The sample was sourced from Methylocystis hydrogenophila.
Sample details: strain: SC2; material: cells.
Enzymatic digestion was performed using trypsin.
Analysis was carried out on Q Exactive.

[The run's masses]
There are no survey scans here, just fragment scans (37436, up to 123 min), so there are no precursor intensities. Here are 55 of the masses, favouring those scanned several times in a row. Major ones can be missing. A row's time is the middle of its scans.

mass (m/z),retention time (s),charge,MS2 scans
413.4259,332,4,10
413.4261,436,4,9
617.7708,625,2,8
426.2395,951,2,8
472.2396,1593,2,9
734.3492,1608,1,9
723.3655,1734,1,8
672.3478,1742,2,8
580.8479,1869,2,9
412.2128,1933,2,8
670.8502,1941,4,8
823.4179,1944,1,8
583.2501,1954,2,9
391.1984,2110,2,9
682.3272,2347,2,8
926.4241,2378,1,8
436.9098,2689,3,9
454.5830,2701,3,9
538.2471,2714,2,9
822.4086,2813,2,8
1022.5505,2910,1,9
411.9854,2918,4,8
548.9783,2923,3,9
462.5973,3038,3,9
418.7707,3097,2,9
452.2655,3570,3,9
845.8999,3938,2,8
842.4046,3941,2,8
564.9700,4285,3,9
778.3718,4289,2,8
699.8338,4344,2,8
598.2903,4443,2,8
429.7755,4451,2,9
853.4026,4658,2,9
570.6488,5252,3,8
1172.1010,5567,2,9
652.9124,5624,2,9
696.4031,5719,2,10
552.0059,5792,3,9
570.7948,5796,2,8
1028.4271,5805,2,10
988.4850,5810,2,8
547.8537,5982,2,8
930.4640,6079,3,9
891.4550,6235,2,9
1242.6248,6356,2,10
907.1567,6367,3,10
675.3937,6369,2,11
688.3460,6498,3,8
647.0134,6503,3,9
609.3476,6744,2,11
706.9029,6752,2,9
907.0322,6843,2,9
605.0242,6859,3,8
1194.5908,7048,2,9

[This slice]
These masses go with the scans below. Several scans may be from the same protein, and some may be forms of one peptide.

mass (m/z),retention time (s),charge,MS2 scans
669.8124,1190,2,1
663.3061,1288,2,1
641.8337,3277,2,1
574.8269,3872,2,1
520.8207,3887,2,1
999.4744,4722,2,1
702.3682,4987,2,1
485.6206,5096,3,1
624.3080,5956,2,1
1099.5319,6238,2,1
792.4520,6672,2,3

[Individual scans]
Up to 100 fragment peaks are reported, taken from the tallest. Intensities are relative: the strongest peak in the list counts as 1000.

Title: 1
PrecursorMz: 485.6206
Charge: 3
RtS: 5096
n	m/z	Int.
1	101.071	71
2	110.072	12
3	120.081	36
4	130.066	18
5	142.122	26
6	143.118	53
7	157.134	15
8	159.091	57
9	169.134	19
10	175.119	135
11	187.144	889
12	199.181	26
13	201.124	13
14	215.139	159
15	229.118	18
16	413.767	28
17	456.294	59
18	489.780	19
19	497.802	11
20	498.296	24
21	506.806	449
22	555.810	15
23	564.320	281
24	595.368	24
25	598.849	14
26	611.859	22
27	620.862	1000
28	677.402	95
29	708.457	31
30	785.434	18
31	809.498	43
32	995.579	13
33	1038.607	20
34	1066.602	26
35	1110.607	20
Proposed sequence: TLLDWTIRPAIR (near certain)
Assigned peaks: y1 = 175.12 | y4 = 456.29 | y7++ = 413.77 | y8++ = 506.81 | y9++ = 564.32 | y10++ = 620.86 | y11++ = 677.40 | b2 = 215.14 | y5-NH3 = 595.37 | y6-NH3 = 708.46 | y7-NH3 = 809.50 | y8-NH3 = 995.58 | y8-H2O++ = 497.80 | y8-NH3++ = 498.30 | y9-NH3 = 1110.61 | y9-NH3++ = 555.81 | y10-H2O++ = 611.86 | a2 = 187.14 | int LD-CO = 201.12 | int LD = 229.12 | W immonium = 159.09

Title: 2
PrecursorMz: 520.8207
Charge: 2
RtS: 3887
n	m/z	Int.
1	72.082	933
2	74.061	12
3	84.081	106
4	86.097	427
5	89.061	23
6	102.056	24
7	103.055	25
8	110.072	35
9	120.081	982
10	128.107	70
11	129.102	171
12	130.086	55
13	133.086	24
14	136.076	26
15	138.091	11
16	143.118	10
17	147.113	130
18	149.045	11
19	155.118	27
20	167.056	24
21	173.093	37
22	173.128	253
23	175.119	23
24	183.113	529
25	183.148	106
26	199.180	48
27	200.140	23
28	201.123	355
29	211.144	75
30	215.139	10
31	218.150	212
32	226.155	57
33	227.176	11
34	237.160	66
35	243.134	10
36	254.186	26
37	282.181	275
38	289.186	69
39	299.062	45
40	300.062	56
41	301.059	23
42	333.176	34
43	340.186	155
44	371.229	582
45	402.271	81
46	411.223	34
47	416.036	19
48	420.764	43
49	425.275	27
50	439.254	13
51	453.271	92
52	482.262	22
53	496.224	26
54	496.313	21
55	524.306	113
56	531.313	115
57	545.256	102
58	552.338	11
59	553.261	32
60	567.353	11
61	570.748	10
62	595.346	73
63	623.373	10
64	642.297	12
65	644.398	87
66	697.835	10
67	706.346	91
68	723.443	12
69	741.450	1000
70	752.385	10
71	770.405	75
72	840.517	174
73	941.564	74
Proposed sequence: VTVPIELAAK (near certain)
Assigned peaks: y1 = 147.11 | y2 = 218.15 | y3 = 289.19 | y4 = 402.27 | y5 = 531.31 | y6 = 644.40 | y7 = 741.45 | y7++ = 371.23 | y8 = 840.52 | y8++ = 420.76 | y9 = 941.56 | b2 = 201.12 | y1-H2O = 129.10 | y1-NH3 = 130.09 | y2-H2O = 200.14 | y7-H2O = 723.44 | b2-H2O = 183.11 | b3-H2O = 282.18 | a2 = 173.13 | int PI-CO = 183.15 | int PI = 211.14 | int IE-CO = 215.14 | int IE = 243.13 | int PIE = 340.19 | int VPIE = 439.25 | int PIEL = 453.27 | int PIELA = 524.31 | int PIELAA = 595.35 | V immonium = 72.08 | T immonium = 74.06 | K-NH3 immonium = 84.08 | L/I immonium = 86.10 | E immonium = 102.06

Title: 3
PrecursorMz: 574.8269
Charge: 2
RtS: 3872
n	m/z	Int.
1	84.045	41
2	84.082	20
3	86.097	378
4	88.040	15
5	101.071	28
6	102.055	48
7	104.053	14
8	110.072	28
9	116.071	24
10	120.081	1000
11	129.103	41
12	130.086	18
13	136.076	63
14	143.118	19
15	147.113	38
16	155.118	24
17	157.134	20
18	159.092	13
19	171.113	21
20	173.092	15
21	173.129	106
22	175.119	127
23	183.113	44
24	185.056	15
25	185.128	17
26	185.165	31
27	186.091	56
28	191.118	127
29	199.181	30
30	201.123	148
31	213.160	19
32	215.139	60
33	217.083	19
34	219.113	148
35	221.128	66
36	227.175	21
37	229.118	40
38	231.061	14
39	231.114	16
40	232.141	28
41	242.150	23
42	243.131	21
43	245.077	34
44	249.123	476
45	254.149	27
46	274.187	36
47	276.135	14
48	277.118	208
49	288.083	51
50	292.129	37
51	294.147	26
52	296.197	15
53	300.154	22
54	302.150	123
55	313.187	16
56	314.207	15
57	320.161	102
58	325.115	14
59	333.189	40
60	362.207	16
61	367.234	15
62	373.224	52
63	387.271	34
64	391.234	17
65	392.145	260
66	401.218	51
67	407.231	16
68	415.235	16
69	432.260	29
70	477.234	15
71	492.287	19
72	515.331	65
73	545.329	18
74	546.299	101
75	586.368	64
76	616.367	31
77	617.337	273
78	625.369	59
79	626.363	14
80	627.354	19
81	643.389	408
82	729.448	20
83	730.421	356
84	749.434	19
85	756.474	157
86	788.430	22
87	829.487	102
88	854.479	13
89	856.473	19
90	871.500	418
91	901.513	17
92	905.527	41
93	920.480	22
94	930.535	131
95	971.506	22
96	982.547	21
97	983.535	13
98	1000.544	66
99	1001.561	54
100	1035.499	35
Proposed sequence: FATVLANVTGR (near certain)
Assigned peaks: y1 = 175.12 | y2 = 232.14 | y3 = 333.19 | y4 = 432.26 | y5 = 546.30 | y6 = 617.34 | y7 = 730.42 | y8 = 829.49 | y9 = 930.54 | b2 = 219.11 | b3 = 320.16 | y4-NH3 = 415.24 | y10-H2O++ = 492.29 | b3-H2O = 302.15 | b4-H2O = 401.22 | a2 = 191.12 | int LA-CO = 157.13 | int AT = 173.09 | int TV-CO = 173.13 | int TV-H2O = 183.11 | int LA = 185.13 | int VL-CO = 185.17 | int TV = 201.12 | int VL = 213.16 | int TVL-H2O = 296.20 | int TVL = 314.21 | L/I immonium = 86.10 | F immonium = 120.08

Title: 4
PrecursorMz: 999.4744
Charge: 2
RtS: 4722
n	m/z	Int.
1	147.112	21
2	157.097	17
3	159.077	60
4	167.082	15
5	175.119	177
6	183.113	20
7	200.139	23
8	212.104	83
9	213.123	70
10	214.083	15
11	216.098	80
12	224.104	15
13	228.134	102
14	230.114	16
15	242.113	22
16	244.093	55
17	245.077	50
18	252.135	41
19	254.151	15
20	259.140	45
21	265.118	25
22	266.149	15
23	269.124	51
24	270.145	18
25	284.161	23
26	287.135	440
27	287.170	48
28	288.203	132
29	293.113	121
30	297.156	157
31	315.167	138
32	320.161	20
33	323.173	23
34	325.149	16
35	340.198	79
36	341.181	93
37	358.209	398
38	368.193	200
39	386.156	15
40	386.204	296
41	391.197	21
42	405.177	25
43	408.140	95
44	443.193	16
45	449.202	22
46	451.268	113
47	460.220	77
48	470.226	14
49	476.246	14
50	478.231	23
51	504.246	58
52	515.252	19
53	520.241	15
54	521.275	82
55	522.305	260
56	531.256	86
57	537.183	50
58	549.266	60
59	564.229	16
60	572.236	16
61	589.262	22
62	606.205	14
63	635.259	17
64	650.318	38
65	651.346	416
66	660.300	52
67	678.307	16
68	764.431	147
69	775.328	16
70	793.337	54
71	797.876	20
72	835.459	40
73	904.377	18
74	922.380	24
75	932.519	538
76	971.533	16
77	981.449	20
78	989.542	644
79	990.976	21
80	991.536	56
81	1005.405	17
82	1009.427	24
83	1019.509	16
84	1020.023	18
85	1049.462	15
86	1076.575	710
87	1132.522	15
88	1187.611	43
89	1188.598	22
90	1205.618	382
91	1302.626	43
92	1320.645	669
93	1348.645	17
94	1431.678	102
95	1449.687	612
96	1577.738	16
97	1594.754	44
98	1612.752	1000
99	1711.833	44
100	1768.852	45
Proposed sequence: ASAGVYEDESGPAIEAYLR (near certain)
Assigned peaks: y1 = 175.12 | y2 = 288.20 | y3 = 451.27 | y4 = 522.31 | y5 = 651.35 | y6 = 764.43 | y7 = 835.46 | y8 = 932.52 | y9 = 989.54 | y10 = 1076.58 | y11 = 1205.62 | y12 = 1320.65 | y13 = 1449.69 | y14 = 1612.75 | y15 = 1711.83 | y16 = 1768.85 | b2 = 159.08 | b3 = 230.11 | b4 = 287.14 | b5 = 386.20 | b6 = 549.27 | b7 = 678.31 | b8 = 793.34 | b9 = 922.38 | y9-H2O = 971.53 | y11-H2O = 1187.61 | y11-NH3 = 1188.60 | y12-H2O = 1302.63 | y13-H2O = 1431.68 | y14-H2O = 1594.75 | y14-H2O++ = 797.88 | b3-H2O = 212.10 | b4-H2O = 269.12 | b5-H2O = 368.19 | b6-H2O = 531.26 | b7-H2O = 660.30 | b8-H2O = 775.33 | b9-H2O = 904.38 | a4 = 259.14 | a5 = 358.21 | a6 = 521.28 | a7 = 650.32 | int GV = 157.10 | int SAG = 216.10 | int SGP-H2O = 224.10 | int AGV = 228.13 | int SGP = 242.11 | int ED = 245.08 | int YE-CO = 265.12 | int YE = 293.11 | int SAGV = 315.17 | int GVY = 320.16 | int AGVY = 391.20 | int YED = 408.14 | int GVYE = 449.20 | int YEDE = 537.18

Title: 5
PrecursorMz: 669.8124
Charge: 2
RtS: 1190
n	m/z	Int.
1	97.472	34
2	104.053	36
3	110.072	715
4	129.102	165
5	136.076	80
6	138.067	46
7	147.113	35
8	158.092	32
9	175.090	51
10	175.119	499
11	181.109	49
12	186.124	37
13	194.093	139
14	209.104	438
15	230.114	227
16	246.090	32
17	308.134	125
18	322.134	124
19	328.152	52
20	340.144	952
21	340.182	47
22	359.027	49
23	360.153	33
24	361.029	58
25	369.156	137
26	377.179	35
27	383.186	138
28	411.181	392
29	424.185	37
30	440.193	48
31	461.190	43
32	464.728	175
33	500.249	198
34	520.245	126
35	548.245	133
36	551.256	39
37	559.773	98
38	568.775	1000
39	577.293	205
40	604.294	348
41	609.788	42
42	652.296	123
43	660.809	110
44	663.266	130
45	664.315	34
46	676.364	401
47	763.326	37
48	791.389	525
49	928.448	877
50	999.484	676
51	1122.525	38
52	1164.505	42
Proposed sequence: MAHAHDVSLSDR (near certain)
Assigned peaks: y1 = 175.12 | y3 = 377.18 | y5 = 577.29 | y6 = 676.36 | y7 = 791.39 | y8 = 928.45 | y8++ = 464.73 | y9 = 999.48 | y9++ = 500.25 | y10++ = 568.78 | y11++ = 604.29 | b3 = 340.14 | b4 = 411.18 | b5 = 548.25 | b6 = 663.27 | b11 = 1164.51 | y1-NH3 = 158.09 | y3-NH3 = 360.15 | y10-H2O++ = 559.77 | b3-H2O = 322.13 | a2 = 175.09 | a4 = 383.19 | a5 = 520.25 | prec-H2O++ = 660.81 | int AH-CO = 181.11 | int AH = 209.10 | int HAHD = 461.19 | M immonium = 104.05 | H immonium = 110.07

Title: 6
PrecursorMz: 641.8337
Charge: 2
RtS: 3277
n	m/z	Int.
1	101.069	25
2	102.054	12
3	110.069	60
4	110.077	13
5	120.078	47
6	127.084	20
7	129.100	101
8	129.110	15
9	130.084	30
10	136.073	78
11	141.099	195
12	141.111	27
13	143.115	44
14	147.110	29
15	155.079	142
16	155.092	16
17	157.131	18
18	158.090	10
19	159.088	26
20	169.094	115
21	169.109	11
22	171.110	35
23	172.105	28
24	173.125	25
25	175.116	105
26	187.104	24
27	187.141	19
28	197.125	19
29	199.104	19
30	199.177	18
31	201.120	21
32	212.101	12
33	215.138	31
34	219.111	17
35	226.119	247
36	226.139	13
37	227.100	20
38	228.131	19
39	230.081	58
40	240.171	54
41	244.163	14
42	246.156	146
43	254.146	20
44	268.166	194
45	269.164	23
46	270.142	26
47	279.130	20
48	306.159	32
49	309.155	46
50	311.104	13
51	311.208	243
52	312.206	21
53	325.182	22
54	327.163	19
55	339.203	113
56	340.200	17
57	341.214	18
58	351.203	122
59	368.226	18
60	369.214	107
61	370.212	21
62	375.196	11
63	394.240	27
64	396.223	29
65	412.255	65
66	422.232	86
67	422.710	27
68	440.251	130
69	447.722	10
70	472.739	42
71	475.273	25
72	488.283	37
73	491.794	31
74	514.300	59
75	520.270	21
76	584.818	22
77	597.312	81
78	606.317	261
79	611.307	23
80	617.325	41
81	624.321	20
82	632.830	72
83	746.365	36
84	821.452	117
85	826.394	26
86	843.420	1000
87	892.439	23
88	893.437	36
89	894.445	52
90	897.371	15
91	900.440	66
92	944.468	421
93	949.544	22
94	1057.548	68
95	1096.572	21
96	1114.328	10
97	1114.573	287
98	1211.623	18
Proposed sequence: APGLTPEELEAR (near certain)
Assigned peaks: y1 = 175.12 | y2 = 246.16 | y3 = 375.20 | y4 = 488.28 | y5 = 617.33 | y6 = 746.37 | y7 = 843.42 | y8 = 944.47 | y8++ = 472.74 | y9 = 1057.55 | y10 = 1114.57 | y11 = 1211.62 | y11++ = 606.32 | b2 = 169.09 | b3 = 226.12 | b4 = 339.20 | b5 = 440.25 | y1-NH3 = 158.09 | y7-NH3 = 826.39 | y9-H2O++ = 520.27 | y10-H2O = 1096.57 | y11-H2O++ = 597.31 | a4 = 311.21 | a5 = 412.26 | prec-H2O++ = 632.83 | int LT = 215.14 | int PGL = 268.17 | int PGLT = 369.21 | E immonium = 102.05

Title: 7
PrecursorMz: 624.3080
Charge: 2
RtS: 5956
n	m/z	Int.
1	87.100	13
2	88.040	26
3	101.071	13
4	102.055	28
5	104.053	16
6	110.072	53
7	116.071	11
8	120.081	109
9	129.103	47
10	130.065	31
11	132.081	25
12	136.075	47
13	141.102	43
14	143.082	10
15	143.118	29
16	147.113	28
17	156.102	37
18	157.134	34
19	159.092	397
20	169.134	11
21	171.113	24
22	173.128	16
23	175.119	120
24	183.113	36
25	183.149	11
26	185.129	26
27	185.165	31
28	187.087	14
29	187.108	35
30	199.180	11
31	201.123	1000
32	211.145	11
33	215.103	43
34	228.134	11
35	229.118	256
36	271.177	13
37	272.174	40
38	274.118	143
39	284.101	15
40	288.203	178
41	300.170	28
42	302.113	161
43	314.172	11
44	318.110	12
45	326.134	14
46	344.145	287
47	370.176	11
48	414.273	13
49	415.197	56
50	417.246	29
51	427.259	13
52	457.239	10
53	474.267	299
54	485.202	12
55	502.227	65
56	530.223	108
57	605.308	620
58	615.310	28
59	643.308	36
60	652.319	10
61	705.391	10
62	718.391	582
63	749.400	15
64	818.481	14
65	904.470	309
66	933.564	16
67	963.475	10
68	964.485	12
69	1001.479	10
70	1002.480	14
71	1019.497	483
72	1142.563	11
Proposed sequence: DIDWLMGEIR (near certain)
Assigned peaks: y1 = 175.12 | y2 = 288.20 | y3 = 417.25 | y4 = 474.27 | y5 = 605.31 | y6 = 718.39 | y7 = 904.47 | y8 = 1019.50 | b2 = 229.12 | b3 = 344.15 | b4 = 530.22 | b5 = 643.31 | y2-NH3 = 271.18 | y4-NH3 = 457.24 | y8-H2O = 1001.48 | b3-H2O = 326.13 | a1 = 88.04 | a2 = 201.12 | a4 = 502.23 | a5 = 615.31 | int WL-CO = 272.17 | int DW-CO = 274.12 | int WL = 300.17 | int DW = 302.11 | int MGE = 318.11 | int IDW = 415.20 | E immonium = 102.06 | M immonium = 104.05 | W immonium = 159.09

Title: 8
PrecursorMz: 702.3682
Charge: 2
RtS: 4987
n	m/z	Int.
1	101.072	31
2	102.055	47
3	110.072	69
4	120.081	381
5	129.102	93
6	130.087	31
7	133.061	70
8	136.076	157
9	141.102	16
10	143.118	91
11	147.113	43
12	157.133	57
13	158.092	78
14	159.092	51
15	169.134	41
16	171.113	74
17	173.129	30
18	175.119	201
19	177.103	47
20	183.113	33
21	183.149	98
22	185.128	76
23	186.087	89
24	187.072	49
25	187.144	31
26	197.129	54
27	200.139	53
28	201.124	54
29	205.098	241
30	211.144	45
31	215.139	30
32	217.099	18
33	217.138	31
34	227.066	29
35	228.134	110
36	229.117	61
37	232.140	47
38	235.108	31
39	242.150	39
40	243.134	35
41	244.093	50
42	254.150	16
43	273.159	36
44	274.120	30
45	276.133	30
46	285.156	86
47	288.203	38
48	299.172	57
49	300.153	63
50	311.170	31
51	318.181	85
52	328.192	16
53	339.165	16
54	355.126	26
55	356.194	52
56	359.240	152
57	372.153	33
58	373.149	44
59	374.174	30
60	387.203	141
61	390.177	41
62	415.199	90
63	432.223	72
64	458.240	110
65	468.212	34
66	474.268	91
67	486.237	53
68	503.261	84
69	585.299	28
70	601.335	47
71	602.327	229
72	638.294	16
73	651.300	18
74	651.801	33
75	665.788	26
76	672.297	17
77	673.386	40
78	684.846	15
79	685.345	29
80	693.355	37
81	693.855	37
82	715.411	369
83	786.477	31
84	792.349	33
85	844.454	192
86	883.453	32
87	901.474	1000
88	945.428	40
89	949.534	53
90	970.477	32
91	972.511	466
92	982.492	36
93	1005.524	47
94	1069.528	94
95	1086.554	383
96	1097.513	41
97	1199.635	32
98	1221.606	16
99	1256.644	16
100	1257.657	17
Proposed sequence: FGLNAGEIQDALR (near certain)
Assigned peaks: y1 = 175.12 | y2 = 288.20 | y3 = 359.24 | y4 = 474.27 | y5 = 602.33 | y6 = 715.41 | y7 = 844.45 | y8 = 901.47 | y9 = 972.51 | y10 = 1086.55 | y11 = 1199.64 | b2 = 205.10 | b3 = 318.18 | b4 = 432.22 | b5 = 503.26 | y1-NH3 = 158.09 | y5-NH3 = 585.30 | y10-NH3 = 1069.53 | b4-NH3 = 415.20 | b5-NH3 = 486.24 | b7-NH3 = 672.30 | a2 = 177.10 | prec-NH3++ = 693.86 | int GL-CO = 143.12 | int AL-CO = 157.13 | int GL = 171.11 | int AL = 185.13 | int NA = 186.09 | int GE = 187.07 | int LN-CO = 200.14 | int EI-CO = 215.14 | int LN = 228.13 | int IQ = 242.15 | int EI = 243.13 | int QD = 244.09 | int GLN = 285.16 | int LNA = 299.17 | int GEI = 300.15 | int GLNA = 356.19 | int NAGE = 372.15 | Q immonium = 101.07 | E immonium = 102.06 | F immonium = 120.08

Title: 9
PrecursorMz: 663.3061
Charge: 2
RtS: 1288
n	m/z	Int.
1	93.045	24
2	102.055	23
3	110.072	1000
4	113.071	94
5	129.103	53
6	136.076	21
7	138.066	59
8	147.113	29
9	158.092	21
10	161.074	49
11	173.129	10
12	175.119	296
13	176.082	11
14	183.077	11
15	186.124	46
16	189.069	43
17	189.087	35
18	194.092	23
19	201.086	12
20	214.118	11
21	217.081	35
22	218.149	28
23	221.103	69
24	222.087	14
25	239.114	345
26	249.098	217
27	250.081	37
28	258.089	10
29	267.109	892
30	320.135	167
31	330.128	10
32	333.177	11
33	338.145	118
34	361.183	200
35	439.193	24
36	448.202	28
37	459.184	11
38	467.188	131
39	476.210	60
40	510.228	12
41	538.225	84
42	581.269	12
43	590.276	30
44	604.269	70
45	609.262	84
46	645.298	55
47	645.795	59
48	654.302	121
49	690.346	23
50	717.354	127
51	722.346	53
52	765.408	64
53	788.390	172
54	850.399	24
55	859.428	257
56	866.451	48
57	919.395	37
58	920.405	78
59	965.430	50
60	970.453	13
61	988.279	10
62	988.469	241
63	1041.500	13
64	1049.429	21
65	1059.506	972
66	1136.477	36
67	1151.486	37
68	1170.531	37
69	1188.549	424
Proposed sequence: none found

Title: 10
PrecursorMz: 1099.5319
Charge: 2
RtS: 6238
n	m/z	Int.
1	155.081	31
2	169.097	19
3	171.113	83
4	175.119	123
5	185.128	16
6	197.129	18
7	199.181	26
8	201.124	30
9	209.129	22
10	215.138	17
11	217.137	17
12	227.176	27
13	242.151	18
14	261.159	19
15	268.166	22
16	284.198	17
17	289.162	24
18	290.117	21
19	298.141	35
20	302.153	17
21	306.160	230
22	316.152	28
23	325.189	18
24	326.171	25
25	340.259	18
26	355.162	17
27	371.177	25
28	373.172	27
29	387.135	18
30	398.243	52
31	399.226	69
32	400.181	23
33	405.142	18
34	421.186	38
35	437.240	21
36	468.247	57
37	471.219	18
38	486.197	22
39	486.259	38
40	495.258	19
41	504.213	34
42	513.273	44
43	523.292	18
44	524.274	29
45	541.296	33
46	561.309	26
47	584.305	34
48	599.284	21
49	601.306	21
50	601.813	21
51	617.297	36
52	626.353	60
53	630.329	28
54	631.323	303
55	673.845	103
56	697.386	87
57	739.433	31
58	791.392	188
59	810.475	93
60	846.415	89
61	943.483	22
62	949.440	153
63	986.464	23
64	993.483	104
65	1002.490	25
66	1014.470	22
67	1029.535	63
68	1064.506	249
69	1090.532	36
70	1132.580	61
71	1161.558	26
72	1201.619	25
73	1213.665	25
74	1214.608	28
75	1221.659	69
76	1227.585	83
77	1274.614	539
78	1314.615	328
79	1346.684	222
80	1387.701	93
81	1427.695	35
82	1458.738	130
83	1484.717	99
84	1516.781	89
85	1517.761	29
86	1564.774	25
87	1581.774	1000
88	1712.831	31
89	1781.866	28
Proposed sequence: AVLDSMPGISYAFSQPIDMR (near certain)
Assigned peaks: y1 = 175.12 | y2 = 306.16 | y3 = 421.19 | y5 = 631.32 | y7 = 846.42 | y8 = 993.48 | y10 = 1227.59 | y11 = 1314.62 | y12 = 1427.70 | y13 = 1484.72 | y14 = 1581.77 | y14++ = 791.39 | y15 = 1712.83 | b2 = 171.11 | b3 = 284.20 | b4 = 399.23 | b5 = 486.26 | b6 = 617.30 | b5-H2O = 468.25 | b6-H2O = 599.28 | prec-H2O++ = 1090.53 | int PG = 155.08 | int IS = 201.12 | int PGI = 268.17 | int LDS-H2O = 298.14 | int LDS = 316.15 | int PID = 326.17

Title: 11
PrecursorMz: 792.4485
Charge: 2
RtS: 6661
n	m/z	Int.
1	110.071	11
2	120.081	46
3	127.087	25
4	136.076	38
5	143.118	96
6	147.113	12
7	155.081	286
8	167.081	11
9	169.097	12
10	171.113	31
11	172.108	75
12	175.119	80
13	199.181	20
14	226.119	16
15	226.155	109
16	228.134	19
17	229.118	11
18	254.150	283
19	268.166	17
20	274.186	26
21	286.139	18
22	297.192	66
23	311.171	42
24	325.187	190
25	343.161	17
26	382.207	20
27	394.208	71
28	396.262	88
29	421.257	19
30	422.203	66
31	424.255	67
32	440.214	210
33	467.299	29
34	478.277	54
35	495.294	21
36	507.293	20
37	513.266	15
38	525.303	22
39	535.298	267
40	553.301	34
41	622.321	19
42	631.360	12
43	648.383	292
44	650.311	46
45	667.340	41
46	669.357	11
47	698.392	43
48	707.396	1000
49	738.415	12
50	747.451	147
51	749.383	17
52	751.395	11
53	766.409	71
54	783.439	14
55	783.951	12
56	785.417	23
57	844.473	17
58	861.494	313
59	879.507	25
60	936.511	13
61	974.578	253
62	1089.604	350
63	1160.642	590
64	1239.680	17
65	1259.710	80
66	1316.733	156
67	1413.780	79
Proposed sequence: GLPGVADLNVLGGFVR (near certain)
Assigned peaks: y1 = 175.12 | y2 = 274.19 | y3 = 421.26 | y4 = 478.28 | y5 = 535.30 | y6 = 648.38 | y7 = 747.45 | y8 = 861.49 | y9 = 974.58 | y10 = 1089.60 | y11 = 1160.64 | y12 = 1259.71 | y13 = 1316.73 | y14 = 1413.78 | y14++ = 707.40 | b2 = 171.11 | b3 = 268.17 | b4 = 325.19 | b5 = 424.26 | b6 = 495.29 | b10 = 936.51 | y6-NH3 = 631.36 | y8-NH3 = 844.47 | y14-H2O++ = 698.39 | a2 = 143.12 | a4 = 297.19 | a5 = 396.26 | a6 = 467.30 | prec-H2O++ = 783.44 | int PG-CO = 127.09 | int PG = 155.08 | int LN = 228.13 | int DL = 229.12 | int PGV = 254.15 | int VAD = 286.14 | int DLN = 343.16 | int PGVAD = 440.21 | int PGVADL = 553.30 | F immonium = 120.08

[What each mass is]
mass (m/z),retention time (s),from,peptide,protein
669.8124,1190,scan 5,MAHAHDVSLSDR,Efflux RND transporter permease subunit (A0ABX6EER7)
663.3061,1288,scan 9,unknown,-
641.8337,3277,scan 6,APGLTPEELEAR,Efflux RND transporter permease subunit (A0ABX6EER7)
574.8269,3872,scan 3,FATVLANVTGR,Efflux RND transporter permease subunit (A0ABX6EER7)
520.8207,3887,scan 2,VTVPIELAAK,Efflux RND transporter permease subunit (A0ABX6EER7)
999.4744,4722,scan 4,ASAGVYEDESGPAIEAYLR,Molybdopterin adenylyltransferase (A0ABX6EFD9)
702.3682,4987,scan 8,FGLNAGEIQDALR,Efflux RND transporter permease subunit (A0ABX6EER7)
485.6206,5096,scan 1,TLLDWTIRPAIR,Efflux RND transporter permease subunit (A0ABX6EER7)
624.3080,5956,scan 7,DIDWLMGEIR,Efflux RND transporter permease subunit (A0ABX6EER7)
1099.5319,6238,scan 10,AVLDSMPGISYAFSQPIDMR,Efflux RND transporter permease subunit (A0ABX6EER7)
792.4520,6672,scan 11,GLPGVADLNVLGGFVR,Efflux RND transporter permease subunit (A0ABX6EER7)

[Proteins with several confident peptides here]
- Scans 1, 2, 3, 5, 6, 7, 8, 10 and 11: 9 peptides of Efflux RND transporter permease subunit (F7D13_03795, A0ABX6EER7, Methylocystis rosea). These scans cover residues 53-74, 156-183, 415-426, 630-659, 726-738 and 811-821 of its 1048 residues.